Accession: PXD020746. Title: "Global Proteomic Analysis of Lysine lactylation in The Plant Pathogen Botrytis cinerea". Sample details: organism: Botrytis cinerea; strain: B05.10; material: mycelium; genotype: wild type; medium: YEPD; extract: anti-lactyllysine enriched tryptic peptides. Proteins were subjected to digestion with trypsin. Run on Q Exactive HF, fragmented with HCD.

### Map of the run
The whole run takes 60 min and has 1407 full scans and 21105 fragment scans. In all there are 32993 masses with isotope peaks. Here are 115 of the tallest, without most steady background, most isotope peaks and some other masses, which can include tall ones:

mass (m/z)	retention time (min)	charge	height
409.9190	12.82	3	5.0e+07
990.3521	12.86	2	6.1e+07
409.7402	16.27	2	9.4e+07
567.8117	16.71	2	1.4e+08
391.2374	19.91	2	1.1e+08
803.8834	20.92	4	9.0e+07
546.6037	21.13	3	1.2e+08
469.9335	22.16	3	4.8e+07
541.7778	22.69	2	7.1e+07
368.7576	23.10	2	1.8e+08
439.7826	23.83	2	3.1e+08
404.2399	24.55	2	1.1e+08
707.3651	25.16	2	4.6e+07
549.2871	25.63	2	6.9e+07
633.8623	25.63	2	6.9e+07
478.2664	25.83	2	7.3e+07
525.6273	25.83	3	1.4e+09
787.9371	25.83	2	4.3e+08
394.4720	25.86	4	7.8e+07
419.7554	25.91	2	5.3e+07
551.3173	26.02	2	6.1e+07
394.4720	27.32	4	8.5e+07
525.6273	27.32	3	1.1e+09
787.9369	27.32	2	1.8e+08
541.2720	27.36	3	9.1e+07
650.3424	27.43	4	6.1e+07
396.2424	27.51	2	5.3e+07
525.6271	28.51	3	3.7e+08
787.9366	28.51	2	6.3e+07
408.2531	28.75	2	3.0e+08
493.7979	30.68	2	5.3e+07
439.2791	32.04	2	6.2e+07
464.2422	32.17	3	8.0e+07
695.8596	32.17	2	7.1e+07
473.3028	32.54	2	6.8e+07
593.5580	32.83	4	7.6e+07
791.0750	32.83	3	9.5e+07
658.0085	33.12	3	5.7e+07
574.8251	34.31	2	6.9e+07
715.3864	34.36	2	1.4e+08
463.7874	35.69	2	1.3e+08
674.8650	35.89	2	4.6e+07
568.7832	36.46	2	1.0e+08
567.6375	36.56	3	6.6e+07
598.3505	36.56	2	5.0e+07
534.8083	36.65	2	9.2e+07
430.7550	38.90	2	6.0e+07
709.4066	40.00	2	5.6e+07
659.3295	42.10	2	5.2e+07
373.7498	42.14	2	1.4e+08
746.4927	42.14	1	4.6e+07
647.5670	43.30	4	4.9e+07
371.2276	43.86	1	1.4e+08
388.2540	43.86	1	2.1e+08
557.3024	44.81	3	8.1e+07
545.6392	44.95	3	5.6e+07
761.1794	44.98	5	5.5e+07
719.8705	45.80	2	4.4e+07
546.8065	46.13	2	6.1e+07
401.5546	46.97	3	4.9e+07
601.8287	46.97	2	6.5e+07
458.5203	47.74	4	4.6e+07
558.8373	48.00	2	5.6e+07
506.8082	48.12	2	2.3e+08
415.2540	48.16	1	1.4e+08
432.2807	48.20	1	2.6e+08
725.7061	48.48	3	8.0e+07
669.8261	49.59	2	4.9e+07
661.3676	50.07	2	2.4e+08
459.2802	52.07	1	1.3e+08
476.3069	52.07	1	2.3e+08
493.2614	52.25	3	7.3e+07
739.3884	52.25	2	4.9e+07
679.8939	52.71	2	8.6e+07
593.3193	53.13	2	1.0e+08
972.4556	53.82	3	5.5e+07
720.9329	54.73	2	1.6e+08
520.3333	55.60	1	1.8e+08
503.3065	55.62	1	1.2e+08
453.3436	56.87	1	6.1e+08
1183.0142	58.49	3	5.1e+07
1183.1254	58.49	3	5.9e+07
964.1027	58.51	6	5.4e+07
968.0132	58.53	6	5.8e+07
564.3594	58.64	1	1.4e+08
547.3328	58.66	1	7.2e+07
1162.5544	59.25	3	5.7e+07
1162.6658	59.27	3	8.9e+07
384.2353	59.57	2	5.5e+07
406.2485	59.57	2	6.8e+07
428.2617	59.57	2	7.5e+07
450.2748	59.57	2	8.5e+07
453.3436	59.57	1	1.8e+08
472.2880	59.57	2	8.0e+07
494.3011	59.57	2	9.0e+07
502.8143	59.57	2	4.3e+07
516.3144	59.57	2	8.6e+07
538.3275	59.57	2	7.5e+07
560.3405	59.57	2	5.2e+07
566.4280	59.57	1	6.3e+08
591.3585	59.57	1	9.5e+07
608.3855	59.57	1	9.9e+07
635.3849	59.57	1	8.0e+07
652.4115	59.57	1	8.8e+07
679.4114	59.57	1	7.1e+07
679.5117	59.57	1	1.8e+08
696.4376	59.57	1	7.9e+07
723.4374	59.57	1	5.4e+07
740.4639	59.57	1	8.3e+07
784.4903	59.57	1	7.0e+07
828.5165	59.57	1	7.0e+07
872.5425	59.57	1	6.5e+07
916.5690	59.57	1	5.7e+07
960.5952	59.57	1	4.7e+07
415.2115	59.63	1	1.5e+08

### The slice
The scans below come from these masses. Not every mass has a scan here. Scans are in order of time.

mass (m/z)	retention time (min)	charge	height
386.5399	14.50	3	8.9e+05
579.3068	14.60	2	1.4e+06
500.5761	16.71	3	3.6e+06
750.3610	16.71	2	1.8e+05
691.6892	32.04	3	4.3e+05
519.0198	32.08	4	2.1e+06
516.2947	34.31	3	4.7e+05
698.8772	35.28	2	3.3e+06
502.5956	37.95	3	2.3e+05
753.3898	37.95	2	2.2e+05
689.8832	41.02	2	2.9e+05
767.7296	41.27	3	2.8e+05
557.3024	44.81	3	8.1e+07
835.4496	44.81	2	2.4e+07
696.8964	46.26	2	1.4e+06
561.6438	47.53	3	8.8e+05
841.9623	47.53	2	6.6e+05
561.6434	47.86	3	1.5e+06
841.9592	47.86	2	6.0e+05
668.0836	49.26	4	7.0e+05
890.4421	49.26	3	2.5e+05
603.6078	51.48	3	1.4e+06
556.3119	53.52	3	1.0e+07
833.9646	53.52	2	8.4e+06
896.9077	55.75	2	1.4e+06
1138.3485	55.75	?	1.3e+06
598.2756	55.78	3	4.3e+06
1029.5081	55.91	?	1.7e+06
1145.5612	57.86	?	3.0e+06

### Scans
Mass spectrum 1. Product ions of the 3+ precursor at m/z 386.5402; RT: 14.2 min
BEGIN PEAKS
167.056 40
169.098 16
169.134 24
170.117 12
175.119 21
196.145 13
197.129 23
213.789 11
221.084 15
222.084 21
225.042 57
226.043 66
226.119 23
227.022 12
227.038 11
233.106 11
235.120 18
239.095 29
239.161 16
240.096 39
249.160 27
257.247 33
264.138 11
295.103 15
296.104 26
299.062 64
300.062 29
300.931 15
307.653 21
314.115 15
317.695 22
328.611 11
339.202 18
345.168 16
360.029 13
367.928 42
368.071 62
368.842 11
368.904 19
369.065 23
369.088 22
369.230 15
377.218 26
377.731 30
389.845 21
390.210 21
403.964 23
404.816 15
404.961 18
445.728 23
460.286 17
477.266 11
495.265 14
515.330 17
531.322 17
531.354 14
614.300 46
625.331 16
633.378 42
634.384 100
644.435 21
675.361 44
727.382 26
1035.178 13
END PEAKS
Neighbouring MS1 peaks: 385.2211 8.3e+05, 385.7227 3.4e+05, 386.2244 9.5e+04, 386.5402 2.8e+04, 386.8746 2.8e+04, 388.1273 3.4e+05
Matched peaks:
175.119	y1 +R
390.210	y4 +SAG
264.138	y5^2 +H
614.300	y6 +S
307.653	y6^2
727.382	y7 +I
445.728	y8^2 +Y
495.265	y9^2 +V
169.098	b2 +AP
Leading candidate: APVYISHSAGR 90%

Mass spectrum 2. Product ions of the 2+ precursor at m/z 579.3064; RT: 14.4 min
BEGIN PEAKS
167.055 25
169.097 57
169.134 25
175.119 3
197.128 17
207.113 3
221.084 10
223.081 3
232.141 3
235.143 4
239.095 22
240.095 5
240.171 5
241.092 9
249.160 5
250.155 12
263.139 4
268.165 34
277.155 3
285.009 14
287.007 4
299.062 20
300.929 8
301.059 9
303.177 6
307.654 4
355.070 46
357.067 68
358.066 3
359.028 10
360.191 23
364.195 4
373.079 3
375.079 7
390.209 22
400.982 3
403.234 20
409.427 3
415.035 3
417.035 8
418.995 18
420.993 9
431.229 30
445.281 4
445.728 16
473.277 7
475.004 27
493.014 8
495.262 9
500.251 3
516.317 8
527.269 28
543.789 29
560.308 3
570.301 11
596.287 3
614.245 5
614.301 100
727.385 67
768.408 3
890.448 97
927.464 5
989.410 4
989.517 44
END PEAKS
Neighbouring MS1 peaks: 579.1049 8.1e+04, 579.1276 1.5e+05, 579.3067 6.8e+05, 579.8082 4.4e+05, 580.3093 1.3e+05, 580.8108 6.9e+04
Same neutral mass as scan 1, in a different charge state and at about the same time. Recurring here: that scan's b2, y1, y4, y6, y6^2, y7, y8^2 and y9^2.
Matched peaks:
175.119	y1 +R
232.141	y2 +G
303.177	y3 +A
390.209	y4 +S
527.269	y5 +H
614.301	y6 +S
307.654	y6^2
727.385	y7 +I
364.195	y7^2
890.448	y8 +Y
445.728	y8^2
989.517	y9 +V
495.262	y9^2
543.789	y10^2 +P
169.097	b2 +AP
268.165	b3 +V
431.229	b4 +Y
768.408	b7 +ISH
596.287	y6-18
250.155	b3-18
240.171	a3
403.234	a4
570.301	parent-18^2
169.134	int PV-28
197.128	int PV
235.143	int VY-28
249.160	int YI-28
263.139	int VY
277.155	int YI
360.191	int PVY
473.277	int PVYI
560.308	int PVYIS
Leading candidate: APVYISHSAGR 99%

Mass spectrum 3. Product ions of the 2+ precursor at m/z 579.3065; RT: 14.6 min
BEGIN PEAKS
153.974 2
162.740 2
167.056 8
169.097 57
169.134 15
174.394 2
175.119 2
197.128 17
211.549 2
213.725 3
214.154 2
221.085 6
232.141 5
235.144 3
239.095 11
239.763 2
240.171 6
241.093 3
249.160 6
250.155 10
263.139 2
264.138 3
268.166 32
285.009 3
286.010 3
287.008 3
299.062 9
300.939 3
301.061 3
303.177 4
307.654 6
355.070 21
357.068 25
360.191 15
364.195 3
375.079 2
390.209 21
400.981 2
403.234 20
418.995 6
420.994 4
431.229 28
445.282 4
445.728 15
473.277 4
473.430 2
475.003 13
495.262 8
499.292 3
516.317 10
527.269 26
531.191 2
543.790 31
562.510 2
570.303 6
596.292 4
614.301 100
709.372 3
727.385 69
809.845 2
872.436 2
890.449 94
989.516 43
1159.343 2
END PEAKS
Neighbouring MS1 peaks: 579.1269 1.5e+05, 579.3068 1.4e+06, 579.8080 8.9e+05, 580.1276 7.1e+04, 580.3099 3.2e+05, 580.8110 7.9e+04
The same precursor as scan 2 and at about the same time. Shared peaks include that scan's y6^2, y7, y7^2, y8, y8^2, y9, y9^2 and y10^2.
Matched peaks:
175.119	y1 +R
232.141	y2 +G
303.177	y3 +A
390.209	y4 +S
527.269	y5 +H
264.138	y5^2
614.301	y6 +S
307.654	y6^2
727.385	y7 +I
364.195	y7^2
890.449	y8 +Y
445.728	y8^2
989.516	y9 +V
495.262	y9^2
543.790	y10^2 +P
169.097	b2 +AP
268.166	b3 +V
431.229	b4 +Y
596.292	y6-18
709.372	y7-18
872.436	y8-18
250.155	b3-18
240.171	a3
403.234	a4
570.303	parent-18^2
169.134	int PV-28
197.128	int PV
235.144	int VY-28
263.139	int VY
360.191	int PVY
473.277	int PVYI
Leading candidate: APVYISHSAGR 99%

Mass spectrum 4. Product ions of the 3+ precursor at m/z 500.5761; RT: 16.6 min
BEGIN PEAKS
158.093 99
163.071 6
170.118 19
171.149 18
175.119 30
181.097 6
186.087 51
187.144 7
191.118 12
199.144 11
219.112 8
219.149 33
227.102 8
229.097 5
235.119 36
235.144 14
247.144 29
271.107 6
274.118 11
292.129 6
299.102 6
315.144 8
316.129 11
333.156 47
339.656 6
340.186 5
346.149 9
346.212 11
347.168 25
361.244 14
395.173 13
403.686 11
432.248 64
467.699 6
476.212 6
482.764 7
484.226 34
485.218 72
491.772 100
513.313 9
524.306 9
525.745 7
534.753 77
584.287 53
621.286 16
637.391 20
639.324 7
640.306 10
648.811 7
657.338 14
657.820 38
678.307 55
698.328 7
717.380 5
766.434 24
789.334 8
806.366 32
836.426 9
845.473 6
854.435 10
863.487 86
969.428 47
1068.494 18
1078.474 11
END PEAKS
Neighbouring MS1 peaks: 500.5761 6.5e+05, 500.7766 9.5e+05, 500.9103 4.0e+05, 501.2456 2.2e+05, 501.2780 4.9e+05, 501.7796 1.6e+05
Matched peaks:
175.119	y1 +R
347.168	y3 +GD
484.226	y4 +H
621.286	y5 +H
678.307	y6 +G
339.656	y6^2
806.366	y7 +Q
403.686	y7^2
969.428	y8 +Y
485.218	y8^2
1068.494	y9 +V
534.753	y9^2
584.287	y10^2 +V
657.820	y11^2 +F
186.087	b2 +NA
333.156	b3 +F
789.334	y7-17
395.173	y7-17^2
476.212	y8-18^2
525.745	y9-18^2
648.811	y11-18^2
315.144	b3-18
316.129	b3-17
158.093	a2
171.149	int VV-28
191.118	int AF-28
199.144	int VV
219.112	int AF
219.149	int FV-28
247.144	int FV
292.129	int YQ
346.212	int FVV
Leading candidate: NAFVVYQGHHGDR 99%

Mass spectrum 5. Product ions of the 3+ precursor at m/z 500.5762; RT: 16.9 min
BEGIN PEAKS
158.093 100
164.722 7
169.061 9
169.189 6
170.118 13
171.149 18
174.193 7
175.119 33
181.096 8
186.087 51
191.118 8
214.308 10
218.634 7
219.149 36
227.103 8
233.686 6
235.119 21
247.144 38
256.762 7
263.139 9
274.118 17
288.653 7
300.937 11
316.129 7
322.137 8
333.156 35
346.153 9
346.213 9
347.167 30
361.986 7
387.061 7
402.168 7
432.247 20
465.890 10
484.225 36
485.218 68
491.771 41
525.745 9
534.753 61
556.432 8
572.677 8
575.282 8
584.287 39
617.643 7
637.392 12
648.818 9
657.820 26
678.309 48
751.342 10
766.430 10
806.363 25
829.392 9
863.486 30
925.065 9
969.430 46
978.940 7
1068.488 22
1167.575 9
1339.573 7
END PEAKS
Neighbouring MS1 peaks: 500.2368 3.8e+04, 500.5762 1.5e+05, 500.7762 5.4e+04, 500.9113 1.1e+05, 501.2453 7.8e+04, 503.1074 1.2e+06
Same precursor as scan 4 and at about the same time. The peaks in common include that scan's y6, y7, y8, y8^2, y9, y9^2, y10^2 and y11^2.
Matched peaks:
175.119	y1 +R
347.167	y3 +GD
484.225	y4 +H
678.309	y6 +GH
806.363	y7 +Q
969.430	y8 +Y
485.218	y8^2
1068.488	y9 +V
534.753	y9^2
1167.575	y10 +V
584.287	y10^2
657.820	y11^2 +F
186.087	b2 +NA
333.156	b3 +F
525.745	y9-18^2
575.282	y10-18^2
648.818	y11-18^2
169.061	b2-17
316.129	b3-17
158.093	a2
219.149	int FV-28
247.144	int FV
263.139	int VY
346.213	int FVV
Leading candidate: NAFVVYQGHHGDR 99%

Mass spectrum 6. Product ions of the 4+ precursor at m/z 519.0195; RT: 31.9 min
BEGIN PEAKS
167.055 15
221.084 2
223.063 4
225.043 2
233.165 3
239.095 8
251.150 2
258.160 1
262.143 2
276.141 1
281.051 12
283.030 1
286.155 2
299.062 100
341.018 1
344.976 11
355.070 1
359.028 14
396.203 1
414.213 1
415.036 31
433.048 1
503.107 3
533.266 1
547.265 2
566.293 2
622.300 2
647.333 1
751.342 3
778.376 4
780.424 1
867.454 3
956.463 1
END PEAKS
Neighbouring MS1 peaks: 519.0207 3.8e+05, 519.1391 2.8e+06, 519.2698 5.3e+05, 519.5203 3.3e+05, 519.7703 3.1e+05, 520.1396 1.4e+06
Matched peaks:
566.293	y5
780.424	y6 +K[+86.0368]
867.454	y7 +S
251.150	b2 +HL
414.213	b3 +Y
276.141	b4^2 +H
956.463	b7 +ELY
547.265	b8^2 +H
396.203	b3-18
533.266	b4-18
Leading candidate: HLYHELYHLSK[+86.0368]GNTFK 40%

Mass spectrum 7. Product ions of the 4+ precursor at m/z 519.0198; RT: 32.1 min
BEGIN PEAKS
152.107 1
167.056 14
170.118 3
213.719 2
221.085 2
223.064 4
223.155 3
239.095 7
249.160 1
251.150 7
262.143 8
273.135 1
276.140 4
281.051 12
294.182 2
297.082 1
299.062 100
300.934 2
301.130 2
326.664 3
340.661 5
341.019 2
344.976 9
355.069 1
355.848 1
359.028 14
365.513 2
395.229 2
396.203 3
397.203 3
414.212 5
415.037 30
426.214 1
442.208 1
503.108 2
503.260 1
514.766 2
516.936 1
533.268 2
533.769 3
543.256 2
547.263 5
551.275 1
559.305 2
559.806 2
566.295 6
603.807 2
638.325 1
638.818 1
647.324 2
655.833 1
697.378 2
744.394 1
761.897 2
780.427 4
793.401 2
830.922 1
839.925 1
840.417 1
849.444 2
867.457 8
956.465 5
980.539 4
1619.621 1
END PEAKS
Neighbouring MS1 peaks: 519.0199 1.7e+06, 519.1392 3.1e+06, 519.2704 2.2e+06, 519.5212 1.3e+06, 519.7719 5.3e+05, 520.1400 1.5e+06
Matched peaks:
294.182	y2 +FK
395.229	y3 +T
566.295	y5 +GN
780.427	y6 +K[+86.0368]
867.457	y7 +S
980.539	y8 +L
559.305	y9^2 +H
697.378	y11^2 +LY
761.897	y12^2 +E
251.150	b2 +HL
414.212	b3 +Y
551.275	b4 +H
276.140	b4^2
340.661	b5^2 +E
793.401	b6 +L
397.203	b6^2
956.465	b7 +Y
547.263	b8^2 +H
603.807	b9^2 +L
647.324	b10^2 +S
503.260	b11^3 +K[+86.0368]
839.925	b13^2 +GN
849.444	y7-18
396.203	b3-18
533.268	b4-18
638.325	b10-18^2
830.922	b13-18^2
223.155	a2
514.766	parent-17^4
543.256	int LYHE
559.806	y9^2+i
Leading candidate: HLYHELYHLSK[+86.0368]GNTFK 90%

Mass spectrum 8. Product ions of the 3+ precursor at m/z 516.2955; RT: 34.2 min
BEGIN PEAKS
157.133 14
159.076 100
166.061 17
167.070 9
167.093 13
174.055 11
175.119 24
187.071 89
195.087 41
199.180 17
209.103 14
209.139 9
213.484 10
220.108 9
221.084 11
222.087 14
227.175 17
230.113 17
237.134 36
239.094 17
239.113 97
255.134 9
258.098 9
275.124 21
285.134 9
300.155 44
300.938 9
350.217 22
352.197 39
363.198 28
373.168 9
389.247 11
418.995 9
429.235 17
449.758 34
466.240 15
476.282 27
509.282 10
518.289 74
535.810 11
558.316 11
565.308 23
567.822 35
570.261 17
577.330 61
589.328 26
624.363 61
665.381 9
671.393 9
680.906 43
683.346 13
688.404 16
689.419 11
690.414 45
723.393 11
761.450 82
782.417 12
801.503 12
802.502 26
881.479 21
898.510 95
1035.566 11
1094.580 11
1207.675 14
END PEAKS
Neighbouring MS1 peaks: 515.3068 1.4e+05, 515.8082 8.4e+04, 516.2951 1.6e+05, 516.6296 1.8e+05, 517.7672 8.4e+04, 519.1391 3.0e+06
Matched peaks:
175.119	y1 +R
363.198	y3 +ST
476.282	y4 +L
577.330	y5 +T
690.414	y6 +L
761.450	y7 +A
898.510	y8 +H
449.758	y8^2
1035.566	y9 +H
518.289	y9^2
567.822	y10^2 +V
624.363	y11^2 +L
680.906	y12^2 +L
187.071	b2 +DA
300.155	b3 +L
429.235	b8^2
881.479	y8-17
509.282	y9-18^2
159.076	a2
199.180	int LL-28
209.103	int HA
209.139	int VH-28
227.175	int LL
237.134	int VH
275.124	int HH
350.217	int LVH
Leading candidate: DALLVHHALTLSTR 99%

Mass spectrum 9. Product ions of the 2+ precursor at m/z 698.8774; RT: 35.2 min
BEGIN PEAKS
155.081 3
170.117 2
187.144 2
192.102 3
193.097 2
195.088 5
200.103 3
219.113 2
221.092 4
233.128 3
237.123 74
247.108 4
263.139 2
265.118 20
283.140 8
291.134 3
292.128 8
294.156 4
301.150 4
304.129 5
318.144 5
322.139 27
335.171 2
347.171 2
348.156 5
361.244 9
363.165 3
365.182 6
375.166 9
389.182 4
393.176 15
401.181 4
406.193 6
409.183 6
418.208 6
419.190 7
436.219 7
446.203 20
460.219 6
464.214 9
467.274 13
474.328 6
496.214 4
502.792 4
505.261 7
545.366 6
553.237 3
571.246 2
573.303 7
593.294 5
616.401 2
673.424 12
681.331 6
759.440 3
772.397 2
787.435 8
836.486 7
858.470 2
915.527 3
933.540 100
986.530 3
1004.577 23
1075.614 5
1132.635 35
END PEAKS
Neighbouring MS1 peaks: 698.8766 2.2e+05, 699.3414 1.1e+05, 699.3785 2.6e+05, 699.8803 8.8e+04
Matched peaks:
361.244	y2 +K[+86.0368]K
474.328	y3 +L
545.366	y4 +A
616.401	y5 +A
673.424	y6 +G
836.486	y7 +Y
933.540	y8 +P
467.274	y8^2
1004.577	y9 +A
502.792	y9^2
1075.614	y10 +A
1132.635	y11 +G
265.118	b2 +TY
322.139	b3 +G
393.176	b4 +A
464.214	b5 +A
247.108	b2-18
304.129	b3-18
375.166	b4-18
446.203	b5-18
237.123	a2
365.182	a4
436.219	a5
193.097	int YG-28
200.103	int GAA
221.092	int YG
292.128	int YGA
318.144	int PYG
363.165	int YGAA
389.182	int APYG
460.219	int PYGAA
573.303	int PYGAAL
Leading candidate: TYGAAPYGAALK[+86.0368]K 45%; or TYGAAPYGAAIK[+86.0368]K 45%
The I/L forms fit the peaks equally well.

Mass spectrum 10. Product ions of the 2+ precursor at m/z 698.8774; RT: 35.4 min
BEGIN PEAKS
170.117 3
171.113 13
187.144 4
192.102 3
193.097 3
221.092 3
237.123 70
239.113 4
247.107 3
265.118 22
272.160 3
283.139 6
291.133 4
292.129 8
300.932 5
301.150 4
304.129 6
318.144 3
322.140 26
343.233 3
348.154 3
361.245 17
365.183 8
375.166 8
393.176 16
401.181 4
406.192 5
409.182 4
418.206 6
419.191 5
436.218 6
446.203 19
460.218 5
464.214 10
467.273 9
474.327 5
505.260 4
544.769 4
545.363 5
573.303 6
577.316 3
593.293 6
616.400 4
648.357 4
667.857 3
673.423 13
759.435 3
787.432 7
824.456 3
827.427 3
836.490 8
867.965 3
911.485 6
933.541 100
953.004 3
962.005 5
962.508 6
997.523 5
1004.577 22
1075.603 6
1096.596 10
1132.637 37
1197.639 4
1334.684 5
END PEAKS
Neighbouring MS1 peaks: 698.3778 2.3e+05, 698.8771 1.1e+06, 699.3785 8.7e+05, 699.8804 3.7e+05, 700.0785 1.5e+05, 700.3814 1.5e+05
Matched peaks:
361.245	y2 +K[+86.0368]K
474.327	y3 +L
545.363	y4 +A
616.400	y5 +A
673.423	y6 +G
836.490	y7 +Y
933.541	y8 +P
467.273	y8^2
1004.577	y9 +A
1132.637	y11 +GA
648.357	y12^2 +Y
265.118	b2 +TY
322.140	b3 +G
393.176	b4 +A
464.214	b5 +A
343.233	y2-18
247.107	b2-18
304.129	b3-18
375.166	b4-18
446.203	b5-18
237.123	a2
365.183	a4
436.218	a5
193.097	int YG-28
221.092	int YG
292.129	int YGA
318.144	int PYG
460.218	int PYGAA
573.303	int PYGAAL
Leading candidate: TYGAAPYGAALK[+86.0368]K 45%; or TYGAAPYGAAIK[+86.0368]K 45%
The I/L forms fit the peaks equally well.

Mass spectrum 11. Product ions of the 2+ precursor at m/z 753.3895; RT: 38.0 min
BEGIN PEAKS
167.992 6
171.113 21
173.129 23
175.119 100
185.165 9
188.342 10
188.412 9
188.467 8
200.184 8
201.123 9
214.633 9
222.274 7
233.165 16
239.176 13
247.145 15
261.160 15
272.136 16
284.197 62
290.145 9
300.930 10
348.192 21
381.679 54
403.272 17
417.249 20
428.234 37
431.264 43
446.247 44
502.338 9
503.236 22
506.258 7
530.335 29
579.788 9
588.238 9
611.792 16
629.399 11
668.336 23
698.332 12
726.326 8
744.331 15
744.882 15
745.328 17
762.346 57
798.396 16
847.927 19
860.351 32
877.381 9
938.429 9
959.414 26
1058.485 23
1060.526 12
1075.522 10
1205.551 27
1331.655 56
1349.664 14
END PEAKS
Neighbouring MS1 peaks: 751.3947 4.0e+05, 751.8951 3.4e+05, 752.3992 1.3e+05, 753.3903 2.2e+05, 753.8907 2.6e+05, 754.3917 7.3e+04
Matched peaks:
175.119	y1 +R
290.145	y2 +D
446.247	y3 +R
762.346	y6 +SND
381.679	y6^2
877.381	y7 +D
1075.522	y9 +VV
611.792	y10^2 +F
668.336	y11^2 +I
171.113	b2 +GI
284.197	b3 +I
431.264	b4 +F
530.335	b5 +V
629.399	b6 +V
1060.526	b10
1331.655	b12 +RD
272.136	y2-18
428.234	y3-18
744.331	y6-18
745.328	y6-17
860.351	y7-17
959.414	y8-17
1058.485	y9-17
1205.551	y10-17
403.272	a4
502.338	a5
744.882	parent-17^2
233.165	int IF-28
247.145	int FV
261.160	int IF
Leading candidate: GIIFVVDSNDRDR 99%

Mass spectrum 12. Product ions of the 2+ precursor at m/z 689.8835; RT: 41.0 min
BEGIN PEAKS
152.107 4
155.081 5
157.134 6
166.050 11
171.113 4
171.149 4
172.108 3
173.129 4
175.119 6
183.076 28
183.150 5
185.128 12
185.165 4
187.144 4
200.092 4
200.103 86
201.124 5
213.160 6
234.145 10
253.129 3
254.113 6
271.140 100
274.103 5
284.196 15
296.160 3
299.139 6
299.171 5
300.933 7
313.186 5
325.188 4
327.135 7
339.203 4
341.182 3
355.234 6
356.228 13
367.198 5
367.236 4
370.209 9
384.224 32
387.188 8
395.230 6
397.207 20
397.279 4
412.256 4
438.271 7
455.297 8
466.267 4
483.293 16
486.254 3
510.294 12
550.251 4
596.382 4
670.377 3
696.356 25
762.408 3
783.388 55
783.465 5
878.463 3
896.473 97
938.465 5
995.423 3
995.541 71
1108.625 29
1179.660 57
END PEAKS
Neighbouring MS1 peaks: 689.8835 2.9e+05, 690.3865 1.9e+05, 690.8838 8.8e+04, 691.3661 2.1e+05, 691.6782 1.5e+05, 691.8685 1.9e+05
Matched peaks:
234.145	y2 +SK
397.207	y3 +Y
510.294	y4 +I
696.356	y6 +GE
783.388	y7 +S
896.473	y8 +I
995.541	y9 +V
1108.625	y10 +L
1179.660	y11 +A
200.103	b2 +AQ
271.140	b3 +A
384.224	b4 +L
483.293	b5 +V
596.382	b6 +I
878.463	y8-18
183.076	b2-17
253.129	b3-18
254.113	b3-17
367.198	b4-17
466.267	b5-17
172.108	a2
356.228	a4
455.297	a5
157.134	int AL-28
173.129	int IS-28
185.128	int AL
185.165	int LV-28
201.124	int IS
213.160	int LV
274.103	int SGE
284.196	int ALV
313.186	int QAL
387.188	int ISGE
397.279	int ALVI
412.256	int QALV
Leading candidate: AQALVISGEIYSK 99%

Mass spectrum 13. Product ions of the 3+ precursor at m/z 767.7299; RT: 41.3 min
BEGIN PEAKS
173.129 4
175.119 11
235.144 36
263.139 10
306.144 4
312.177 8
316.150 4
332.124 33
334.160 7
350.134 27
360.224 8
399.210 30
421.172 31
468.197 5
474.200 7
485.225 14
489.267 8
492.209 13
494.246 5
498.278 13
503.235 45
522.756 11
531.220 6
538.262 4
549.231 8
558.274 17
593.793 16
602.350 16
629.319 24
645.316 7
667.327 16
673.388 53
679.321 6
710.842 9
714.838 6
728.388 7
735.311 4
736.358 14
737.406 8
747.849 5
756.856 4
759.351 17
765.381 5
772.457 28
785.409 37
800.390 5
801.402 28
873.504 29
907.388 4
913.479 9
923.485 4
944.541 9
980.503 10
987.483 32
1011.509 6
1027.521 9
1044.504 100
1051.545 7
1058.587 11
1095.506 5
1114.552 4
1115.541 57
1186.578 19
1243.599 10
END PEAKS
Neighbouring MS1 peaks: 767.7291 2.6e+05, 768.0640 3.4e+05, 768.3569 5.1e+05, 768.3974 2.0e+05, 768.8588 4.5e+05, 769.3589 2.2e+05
Matched peaks:
360.224	y3 +NVK
489.267	y4 +E
602.350	y5 +L
673.388	y6 +A
772.457	y7 +V
873.504	y8 +T
944.541	y9 +A
1058.587	y10 +N
263.139	b2 +YV
800.390	b7
913.479	b8 +I
1027.521	b9 +N
1114.552	b10 +S
1243.599	b11 +E
679.321	b12^2 +N
714.838	b13^2 +A
629.319	y12-17^2
1011.509	y19-17^2
756.856	b14-17^2
235.144	a2
Leading candidate: YVGTLHEINSENATVALENVK 99%
Likely interfering peptide: DSFAAGWGVM[+15.9949]VSHR/2 at m/z 768.36, with y1 175.119, y2 312.177, b3 350.134, y3 399.210, b4 421.172, b5 492.209, y4 498.278, b6 549.231, y5 645.316, b7 735.311, y7 801.402, y8 987.483, y9 1044.504, y10 1115.541, y11 1186.578

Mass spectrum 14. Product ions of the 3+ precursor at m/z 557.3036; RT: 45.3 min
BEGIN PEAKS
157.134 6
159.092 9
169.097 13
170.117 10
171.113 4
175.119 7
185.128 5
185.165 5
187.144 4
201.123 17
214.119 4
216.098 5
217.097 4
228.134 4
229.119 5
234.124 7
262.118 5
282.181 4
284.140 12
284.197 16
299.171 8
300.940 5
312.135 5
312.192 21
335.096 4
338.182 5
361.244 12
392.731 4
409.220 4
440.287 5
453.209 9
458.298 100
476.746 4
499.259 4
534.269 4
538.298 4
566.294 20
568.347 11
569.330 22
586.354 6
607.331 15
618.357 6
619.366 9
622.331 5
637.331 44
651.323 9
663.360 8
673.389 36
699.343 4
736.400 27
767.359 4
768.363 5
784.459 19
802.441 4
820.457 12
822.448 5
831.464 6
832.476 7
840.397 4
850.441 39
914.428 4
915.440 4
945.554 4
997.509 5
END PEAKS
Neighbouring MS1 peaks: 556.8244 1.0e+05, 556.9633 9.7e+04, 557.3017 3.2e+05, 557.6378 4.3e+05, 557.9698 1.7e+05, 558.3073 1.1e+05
Matched peaks:
361.244	y2 +K[+86.0368]K
458.298	y3 +P
586.354	y4 +Q
673.389	y5 +S
820.457	y6 +F
229.119	b2 +DL
453.209	b4 +SH
566.294	b5 +L
637.331	b6 +A
736.400	b7 +V
850.441	b8 +N
997.509	b9 +F
499.259	b9^2
440.287	y3-18
568.347	y4-18
569.330	y4-17
802.441	y6-18
201.123	a2
538.298	a5
822.448	a8
157.134	int LA-28
171.113	int AV
185.128	int LA
214.119	int VN
216.098	int SQ
234.124	int NF-28
262.118	int NF
284.197	int LAV
312.192	int PK[+86.0368]
338.182	int LSH
409.220	int SHLA
Leading candidate: DLSHLAVNFSQPK[+86.0368]K 85%

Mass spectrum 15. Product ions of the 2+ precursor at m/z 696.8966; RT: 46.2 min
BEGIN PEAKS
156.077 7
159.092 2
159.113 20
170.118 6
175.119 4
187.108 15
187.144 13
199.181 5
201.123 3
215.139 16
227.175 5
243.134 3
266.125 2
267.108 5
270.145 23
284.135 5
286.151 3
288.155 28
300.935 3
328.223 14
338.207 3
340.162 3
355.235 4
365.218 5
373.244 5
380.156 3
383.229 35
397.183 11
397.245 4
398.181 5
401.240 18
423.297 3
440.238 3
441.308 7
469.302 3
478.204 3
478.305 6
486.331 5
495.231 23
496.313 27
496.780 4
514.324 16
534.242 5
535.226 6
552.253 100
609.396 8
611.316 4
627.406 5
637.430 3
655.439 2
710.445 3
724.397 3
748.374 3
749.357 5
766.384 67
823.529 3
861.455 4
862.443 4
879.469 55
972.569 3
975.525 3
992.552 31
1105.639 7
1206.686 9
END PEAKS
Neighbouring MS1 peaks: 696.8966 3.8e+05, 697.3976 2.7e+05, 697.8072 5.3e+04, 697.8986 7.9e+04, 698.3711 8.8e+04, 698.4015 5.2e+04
Matched peaks:
156.077	y1 +H
284.135	y2 +Q
398.181	y3 +N
495.231	y4 +P
552.253	y5 +G
766.384	y6 +K[+86.0368]
879.469	y7 +I
440.238	y7^2
992.552	y8 +L
496.780	y8^2
1105.639	y9 +L
1206.686	y10 +T
187.108	b2 +SV
288.155	b3 +T
401.240	b4 +L
514.324	b5 +L
627.406	b6 +I
266.125	y2-18
267.108	y2-17
478.204	y4-17
535.226	y5-17
749.357	y6-17
862.443	y7-17
975.525	y8-17
270.145	b3-18
383.229	b4-18
496.313	b5-18
609.396	b6-18
823.529	b7-18
159.113	a2
373.244	a4
486.331	a5
187.144	int TL-28
199.181	int LL-28
201.123	int VT
215.139	int TL
227.175	int LL
328.223	int IK[+86.0368]
340.162	int PNQ
397.183	int GPNQ
441.308	int LIK[+86.0368]
Leading candidate: SVTLLIK[+86.0368]GPNQH 90%

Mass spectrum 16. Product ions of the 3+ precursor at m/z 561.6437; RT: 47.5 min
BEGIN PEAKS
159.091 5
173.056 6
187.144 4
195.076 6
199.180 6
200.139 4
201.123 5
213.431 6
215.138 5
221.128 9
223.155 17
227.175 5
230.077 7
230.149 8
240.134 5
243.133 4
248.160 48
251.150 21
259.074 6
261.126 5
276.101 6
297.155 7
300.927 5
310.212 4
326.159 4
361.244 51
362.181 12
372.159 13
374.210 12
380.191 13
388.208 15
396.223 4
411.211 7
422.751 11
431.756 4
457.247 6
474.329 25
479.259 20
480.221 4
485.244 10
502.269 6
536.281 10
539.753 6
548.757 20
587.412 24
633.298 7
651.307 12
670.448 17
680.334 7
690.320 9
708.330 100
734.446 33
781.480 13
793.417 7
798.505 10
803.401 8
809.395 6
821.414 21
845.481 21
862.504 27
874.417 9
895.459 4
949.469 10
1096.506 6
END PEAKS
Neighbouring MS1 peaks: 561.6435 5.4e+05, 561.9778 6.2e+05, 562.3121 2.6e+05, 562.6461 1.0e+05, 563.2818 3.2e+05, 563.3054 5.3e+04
Matched peaks:
248.160	y2 +TK
361.244	y3 +I
474.329	y4 +I
587.412	y5 +L
734.446	y6 +M[+15.9949]
862.504	y7 +Q
431.756	y7^2
251.150	b2 +HI
380.191	b3 +E
479.259	b4 +V
240.134	b4^2
536.281	b5 +G
651.307	b6 +D
326.159	b6^2
708.330	b7 +G
821.414	b8 +L
411.211	b8^2
949.469	b9 +Q
1096.506	b10 +M[+15.9949]
548.757	b10^2
230.149	y2-18
670.448	y6-64
798.505	y7-64
845.481	y7-17
422.751	y7-18^2
362.181	b3-18
633.298	b6-18
690.320	b7-18
803.401	b8-18
539.753	b10-18^2
223.155	a2
680.334	a7
793.417	a8
173.056	int GD
187.144	int IT-28
199.180	int LI-28
215.138	int IT
227.175	int LI
230.077	int GDG
243.133	int IE
261.126	int M[+15.9949]L
276.101	int QM[+15.9949]
374.210	int M[+15.9949]LI
502.269	int LQM[+15.9949]L
Leading candidate: HIEVGDGLQM[+15.9949]LIITK 99%

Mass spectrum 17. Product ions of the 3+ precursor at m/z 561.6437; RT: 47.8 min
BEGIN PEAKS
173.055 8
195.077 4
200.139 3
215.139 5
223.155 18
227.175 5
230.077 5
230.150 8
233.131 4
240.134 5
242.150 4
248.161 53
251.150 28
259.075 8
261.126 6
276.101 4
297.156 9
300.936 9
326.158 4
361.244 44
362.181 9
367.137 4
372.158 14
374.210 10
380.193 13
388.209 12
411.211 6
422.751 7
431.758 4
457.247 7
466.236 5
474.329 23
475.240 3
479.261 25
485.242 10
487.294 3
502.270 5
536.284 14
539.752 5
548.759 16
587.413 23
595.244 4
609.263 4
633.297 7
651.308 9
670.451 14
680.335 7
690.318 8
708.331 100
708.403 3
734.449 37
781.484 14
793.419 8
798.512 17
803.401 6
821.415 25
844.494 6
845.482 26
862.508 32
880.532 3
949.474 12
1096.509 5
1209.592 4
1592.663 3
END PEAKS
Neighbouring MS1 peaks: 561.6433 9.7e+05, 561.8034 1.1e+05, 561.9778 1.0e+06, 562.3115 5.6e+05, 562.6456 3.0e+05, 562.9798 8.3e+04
Same precursor as scan 16 and at about the same time. The peaks in common include that scan's b10^2, y2, y3, y4, y5, y6, y7 and y7^2.
Matched peaks:
248.161	y2 +TK
361.244	y3 +I
474.329	y4 +I
587.413	y5 +L
734.449	y6 +M[+15.9949]
862.508	y7 +Q
431.758	y7^2
251.150	b2 +HI
380.193	b3 +E
479.261	b4 +V
240.134	b4^2
536.284	b5 +G
651.308	b6 +D
326.158	b6^2
708.331	b7 +G
821.415	b8 +L
411.211	b8^2
949.474	b9 +Q
475.240	b9^2
1096.509	b10 +M[+15.9949]
548.759	b10^2
1209.592	b11 +L
230.150	y2-18
670.451	y6-64
798.512	y7-64
844.494	y7-18
845.482	y7-17
422.751	y7-18^2
362.181	b3-18
633.297	b6-18
690.318	b7-18
803.401	b8-18
466.236	b9-18^2
539.752	b10-18^2
223.155	a2
680.335	a7
793.419	a8
173.055	int GD
215.139	int IT
227.175	int LI
230.077	int GDG
233.131	int M[+15.9949]L-28
242.150	int LQ
261.126	int M[+15.9949]L
276.101	int QM[+15.9949]
374.210	int M[+15.9949]LI
487.294	int M[+15.9949]LII
502.270	int LQM[+15.9949]L
Leading candidate: HIEVGDGLQM[+15.9949]LIITK 99%

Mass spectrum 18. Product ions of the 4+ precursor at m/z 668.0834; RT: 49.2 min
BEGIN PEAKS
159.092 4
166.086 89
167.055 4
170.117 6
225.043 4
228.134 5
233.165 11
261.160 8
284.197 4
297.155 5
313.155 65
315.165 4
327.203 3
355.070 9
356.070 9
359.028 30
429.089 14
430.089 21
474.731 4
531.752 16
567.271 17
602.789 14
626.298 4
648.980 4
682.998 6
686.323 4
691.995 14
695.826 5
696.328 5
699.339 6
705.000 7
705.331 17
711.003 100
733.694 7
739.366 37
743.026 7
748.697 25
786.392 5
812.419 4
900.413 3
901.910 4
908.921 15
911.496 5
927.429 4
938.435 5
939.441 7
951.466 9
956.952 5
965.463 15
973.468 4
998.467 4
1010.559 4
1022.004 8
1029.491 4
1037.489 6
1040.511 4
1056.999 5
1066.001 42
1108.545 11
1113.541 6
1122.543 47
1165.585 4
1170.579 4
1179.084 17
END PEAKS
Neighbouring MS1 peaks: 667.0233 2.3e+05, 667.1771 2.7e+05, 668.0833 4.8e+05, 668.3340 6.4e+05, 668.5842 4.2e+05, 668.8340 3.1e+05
Matched peaks:
166.086	y1 +F
313.155	y2 +F
315.165	b3 +GEK
474.731	b9^2
531.752	b10^2 +N
567.271	b11^2 +A
602.789	b12^2 +A
695.826	b13^2 +W
901.910	b17^2
1037.489	b19^2 +GK[+86.0368]
691.995	b19^3
1066.001	b20^2 +G
711.003	b20^3
1122.543	b21^2 +L
748.697	b21^3
1179.084	b22^2 +L
786.392	b22^3
297.155	b3-18
1056.999	b20-18^2
1113.541	b21-18^2
1170.579	b22-17^2
233.165	int LF-28
261.160	int LF
284.197	int GLL
159.092	immonium W
696.328	b13^2+i
Leading candidate: GEKPDVANHNAAWSSHTGK[+86.0368]GLLFF 90%

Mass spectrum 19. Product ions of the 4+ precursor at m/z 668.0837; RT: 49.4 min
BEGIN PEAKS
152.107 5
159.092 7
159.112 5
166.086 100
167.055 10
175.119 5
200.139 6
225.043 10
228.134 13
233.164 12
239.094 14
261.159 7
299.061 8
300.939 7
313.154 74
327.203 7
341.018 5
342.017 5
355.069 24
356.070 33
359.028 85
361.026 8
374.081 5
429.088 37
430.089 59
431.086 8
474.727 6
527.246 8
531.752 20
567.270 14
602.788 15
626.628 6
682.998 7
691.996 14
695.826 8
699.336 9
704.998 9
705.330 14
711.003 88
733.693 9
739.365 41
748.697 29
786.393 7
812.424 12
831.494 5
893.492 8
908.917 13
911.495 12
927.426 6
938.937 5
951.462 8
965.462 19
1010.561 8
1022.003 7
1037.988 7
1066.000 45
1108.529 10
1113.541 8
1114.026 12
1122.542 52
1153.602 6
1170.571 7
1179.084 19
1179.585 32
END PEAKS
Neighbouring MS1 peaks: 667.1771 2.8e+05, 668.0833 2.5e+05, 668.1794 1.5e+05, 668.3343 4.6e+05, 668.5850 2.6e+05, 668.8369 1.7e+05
Matched peaks:
166.086	y1 +F
313.154	y2 +F
527.246	b5
474.727	b9^2
531.752	b10^2 +N
567.270	b11^2 +A
602.788	b12^2 +A
695.826	b13^2 +W
691.996	b19^3
1066.000	b20^2 +G
711.003	b20^3
1122.542	b21^2 +L
748.697	b21^3
1179.084	b22^2 +L
786.393	b22^3
1113.541	b21-18^2
1114.026	b21-17^2
1170.571	b22-17^2
233.164	int LF-28
261.159	int LF
159.092	immonium W
1179.585	b22^2+i
Leading candidate: GEKPDVANHNAAWSSHTGK[+86.0368]GLLFF 40%

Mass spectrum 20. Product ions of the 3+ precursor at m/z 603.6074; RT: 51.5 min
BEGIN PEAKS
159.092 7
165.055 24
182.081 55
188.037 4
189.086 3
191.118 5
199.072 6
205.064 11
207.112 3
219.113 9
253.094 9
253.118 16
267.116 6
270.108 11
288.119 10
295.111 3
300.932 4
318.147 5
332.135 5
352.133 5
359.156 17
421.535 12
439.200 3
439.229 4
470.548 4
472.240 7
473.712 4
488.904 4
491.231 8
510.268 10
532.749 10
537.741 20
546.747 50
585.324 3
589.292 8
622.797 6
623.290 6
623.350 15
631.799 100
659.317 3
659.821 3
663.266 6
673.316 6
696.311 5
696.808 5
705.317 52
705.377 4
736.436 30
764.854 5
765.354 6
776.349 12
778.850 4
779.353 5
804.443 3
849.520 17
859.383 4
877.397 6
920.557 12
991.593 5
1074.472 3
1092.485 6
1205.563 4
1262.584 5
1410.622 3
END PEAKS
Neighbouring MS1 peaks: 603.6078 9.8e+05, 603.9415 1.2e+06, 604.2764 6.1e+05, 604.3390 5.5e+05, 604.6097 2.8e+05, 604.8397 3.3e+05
Matched peaks:
182.081	y1 +Y
253.118	y2 +A
253.094	b2 +HD
663.266	b5 +WSH
332.135	b5^2
776.349	b6 +I
877.397	b7 +T
439.200	b7^2
1092.485	b9 +SQ
546.747	b9^2
1205.563	b10 +I
1262.584	b11 +G
631.799	b11^2
705.317	b12^2 +M[+15.9949]
778.850	b13^2 +F
859.383	b7-18
473.712	b8-18^2
1074.472	b9-18
537.741	b9-18^2
622.797	b11-18^2
623.290	b11-17^2
696.311	b12-18^2
696.808	b12-17^2
189.086	int TS
191.118	int FA-28
205.064	int GM[+15.9949]
219.113	int FA
267.116	int M[+15.9949]F-28
295.111	int M[+15.9949]F
318.147	int IGM[+15.9949]
352.133	int GM[+15.9949]F
439.229	int SHIT
159.092	immonium W
779.353	b13^2+i
Leading candidate: HDWSHITSQIGM[+15.9949]FAY 99%

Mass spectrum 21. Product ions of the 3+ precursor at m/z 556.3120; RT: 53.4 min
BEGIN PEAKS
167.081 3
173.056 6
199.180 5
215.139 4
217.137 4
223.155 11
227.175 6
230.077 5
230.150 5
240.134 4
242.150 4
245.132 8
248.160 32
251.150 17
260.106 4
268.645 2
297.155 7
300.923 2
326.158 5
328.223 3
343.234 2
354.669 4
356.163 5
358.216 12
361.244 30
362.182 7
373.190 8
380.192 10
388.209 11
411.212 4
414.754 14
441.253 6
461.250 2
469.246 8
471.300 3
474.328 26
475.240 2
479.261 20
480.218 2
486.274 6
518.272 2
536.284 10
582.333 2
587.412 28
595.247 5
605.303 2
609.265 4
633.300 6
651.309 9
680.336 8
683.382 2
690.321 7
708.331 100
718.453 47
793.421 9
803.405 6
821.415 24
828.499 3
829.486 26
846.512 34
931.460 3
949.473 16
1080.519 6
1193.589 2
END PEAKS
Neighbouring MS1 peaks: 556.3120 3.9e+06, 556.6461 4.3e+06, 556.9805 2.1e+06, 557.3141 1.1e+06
Against scan 16, this peptide measures about 16.00 Da lighter. The peaks in common include scan 16's b7, b8, b8^2, b9, y2, y3, y4 and y5. Shifted by that mass: scan 16's b10 to 1080.519, y6 to 718.453, y7 to 846.512.
Matched peaks:
248.160	y2 +TK
361.244	y3 +I
474.328	y4 +I
587.412	y5 +L
718.453	y6 +M
846.512	y7 +Q
251.150	b2 +HI
380.192	b3 +E
479.261	b4 +V
240.134	b4^2
536.284	b5 +G
268.645	b5^2
651.309	b6 +D
326.158	b6^2
708.331	b7 +G
354.669	b7^2
821.415	b8 +L
411.212	b8^2
949.473	b9 +Q
475.240	b9^2
1080.519	b10 +M
1193.589	b11 +L
230.150	y2-18
343.234	y3-18
828.499	y7-18
829.486	y7-17
414.754	y7-18^2
471.300	y8-18^2
362.182	b3-18
461.250	b4-18
518.272	b5-18
633.300	b6-18
690.321	b7-18
803.405	b8-18
931.460	b9-18
223.155	a2
680.336	a7
793.421	a8
173.056	int GD
199.180	int LI-28
215.139	int IT
217.137	int ML-28
227.175	int LI
230.077	int GDG
242.150	int LQ
245.132	int ML
260.106	int QM
328.223	int IIT
358.216	int MLI
373.190	int LQM
486.274	int LQML
Leading candidate: HIEVGDGLQMLIITK 99%

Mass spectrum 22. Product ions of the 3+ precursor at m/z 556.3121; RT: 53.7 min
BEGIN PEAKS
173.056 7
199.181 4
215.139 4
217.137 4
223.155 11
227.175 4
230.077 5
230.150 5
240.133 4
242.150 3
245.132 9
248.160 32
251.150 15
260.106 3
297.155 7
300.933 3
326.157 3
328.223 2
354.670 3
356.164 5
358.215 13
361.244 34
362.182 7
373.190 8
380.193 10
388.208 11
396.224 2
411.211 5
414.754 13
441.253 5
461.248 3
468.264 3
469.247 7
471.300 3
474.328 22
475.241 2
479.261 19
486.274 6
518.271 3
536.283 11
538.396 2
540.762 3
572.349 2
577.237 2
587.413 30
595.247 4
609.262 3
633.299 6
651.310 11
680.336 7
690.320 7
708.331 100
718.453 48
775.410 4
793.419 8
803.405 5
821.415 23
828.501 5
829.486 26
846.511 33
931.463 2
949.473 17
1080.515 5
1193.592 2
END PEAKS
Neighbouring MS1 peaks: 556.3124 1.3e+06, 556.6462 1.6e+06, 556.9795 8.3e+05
The same precursor as scan 21 and at about the same time. The peaks in common include that scan's b10, b11, y2, y3, y4, y5, y6 and y7.
Matched peaks:
248.160	y2 +TK
361.244	y3 +I
474.328	y4 +I
587.413	y5 +L
718.453	y6 +M
846.511	y7 +Q
251.150	b2 +HI
380.193	b3 +E
479.261	b4 +V
240.133	b4^2
536.283	b5 +G
651.310	b6 +D
326.157	b6^2
708.331	b7 +G
354.670	b7^2
821.415	b8 +L
411.211	b8^2
949.473	b9 +Q
475.241	b9^2
1080.515	b10 +M
540.762	b10^2
1193.592	b11 +L
230.150	y2-18
828.501	y7-18
829.486	y7-17
414.754	y7-18^2
471.300	y8-18^2
362.182	b3-18
461.248	b4-18
518.271	b5-18
633.299	b6-18
690.320	b7-18
803.405	b8-18
931.463	b9-18
223.155	a2
680.336	a7
793.419	a8
173.056	int GD
199.181	int LI-28
215.139	int IT
217.137	int ML-28
227.175	int LI
230.077	int GDG
242.150	int LQ
245.132	int ML
260.106	int QM
328.223	int IIT
358.215	int MLI
373.190	int LQM
486.274	int LQML
Leading candidate: HIEVGDGLQMLIITK 99%

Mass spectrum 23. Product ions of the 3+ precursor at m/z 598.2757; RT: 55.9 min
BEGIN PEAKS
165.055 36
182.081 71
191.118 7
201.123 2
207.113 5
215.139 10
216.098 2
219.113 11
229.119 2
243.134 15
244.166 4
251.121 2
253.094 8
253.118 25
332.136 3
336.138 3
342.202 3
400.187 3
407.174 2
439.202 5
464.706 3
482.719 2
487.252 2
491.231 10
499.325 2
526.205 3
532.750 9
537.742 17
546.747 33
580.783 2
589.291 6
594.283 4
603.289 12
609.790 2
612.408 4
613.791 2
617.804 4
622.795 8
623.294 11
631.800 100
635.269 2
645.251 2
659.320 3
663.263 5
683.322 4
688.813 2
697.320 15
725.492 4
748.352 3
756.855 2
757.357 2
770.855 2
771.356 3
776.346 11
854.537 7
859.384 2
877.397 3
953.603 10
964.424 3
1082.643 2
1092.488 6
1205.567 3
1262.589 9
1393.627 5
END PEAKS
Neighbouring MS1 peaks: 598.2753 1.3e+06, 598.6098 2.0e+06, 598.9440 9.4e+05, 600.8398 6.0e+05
Against scan 20, the neutral mass is about 16.00 Da lighter. Recurring here: that scan's b7^2, b9, b9^2, b10, b11, b11^2, y1 and y2. Shifted by that mass, divided by the ion's charge: scan 20's b12^2 to 697.320, b13^2 to 770.855.
Matched peaks:
182.081	y1 +Y
253.118	y2 +A
400.187	y3 +F
253.094	b2 +HD
526.205	b4 +WS
663.263	b5 +H
332.136	b5^2
776.346	b6 +I
877.397	b7 +T
439.202	b7^2
964.424	b8 +S
482.719	b8^2
1092.488	b9 +Q
546.747	b9^2
1205.567	b10 +I
603.289	b10^2
1262.589	b11 +G
631.800	b11^2
1393.627	b12 +M
697.320	b12^2
770.855	b13^2 +F
645.251	b5-18
859.384	b7-18
537.742	b9-18^2
594.283	b10-18^2
622.795	b11-18^2
688.813	b12-17^2
635.269	a5
748.352	a6
191.118	int FA-28
215.139	int IT
216.098	int SQ
219.113	int FA
336.138	int GMF
407.174	int GMFA
623.294	b11-18^2+i
771.356	b13^2+i
Leading candidate: HDWSHITSQIGMFAY 99%

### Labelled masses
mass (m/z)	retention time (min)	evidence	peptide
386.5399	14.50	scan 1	APVYISHSAGR
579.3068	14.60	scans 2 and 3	APVYISHSAGR
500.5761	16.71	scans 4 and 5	NAFVVYQGHHGDR
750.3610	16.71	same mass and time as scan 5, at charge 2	NAFVVYQGHHGDR
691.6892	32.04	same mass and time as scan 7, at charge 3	HLYHELYHLSK[+86.0368]GNTFK
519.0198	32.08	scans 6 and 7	HLYHELYHLSK[+86.0368]GNTFK
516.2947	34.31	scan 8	DALLVHHALTLSTR
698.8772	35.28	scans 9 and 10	TYGAAPYGAALK[+86.0368]K (I or L uncertain)
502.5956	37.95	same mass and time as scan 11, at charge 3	GIIFVVDSNDRDR
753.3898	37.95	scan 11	GIIFVVDSNDRDR
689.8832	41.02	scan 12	AQALVISGEIYSK
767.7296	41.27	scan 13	YVGTLHEINSENATVALENVK
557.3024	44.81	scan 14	DLSHLAVNFSQPK[+86.0368]K
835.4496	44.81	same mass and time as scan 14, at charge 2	DLSHLAVNFSQPK[+86.0368]K
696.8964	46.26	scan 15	SVTLLIK[+86.0368]GPNQH
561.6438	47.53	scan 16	HIEVGDGLQM[+15.9949]LIITK
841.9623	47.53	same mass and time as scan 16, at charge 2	HIEVGDGLQM[+15.9949]LIITK
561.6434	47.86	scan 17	HIEVGDGLQM[+15.9949]LIITK
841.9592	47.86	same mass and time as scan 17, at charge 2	HIEVGDGLQM[+15.9949]LIITK
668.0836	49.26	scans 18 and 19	GEKPDVANHNAAWSSHTGK[+86.0368]GLLFF
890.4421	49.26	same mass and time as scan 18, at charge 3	GEKPDVANHNAAWSSHTGK[+86.0368]GLLFF
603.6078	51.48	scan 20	HDWSHITSQIGM[+15.9949]FAY
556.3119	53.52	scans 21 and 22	HIEVGDGLQMLIITK
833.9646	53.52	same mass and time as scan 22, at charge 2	HIEVGDGLQMLIITK
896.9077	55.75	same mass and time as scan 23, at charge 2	HDWSHITSQIGMFAY
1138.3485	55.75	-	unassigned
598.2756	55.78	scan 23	HDWSHITSQIGMFAY
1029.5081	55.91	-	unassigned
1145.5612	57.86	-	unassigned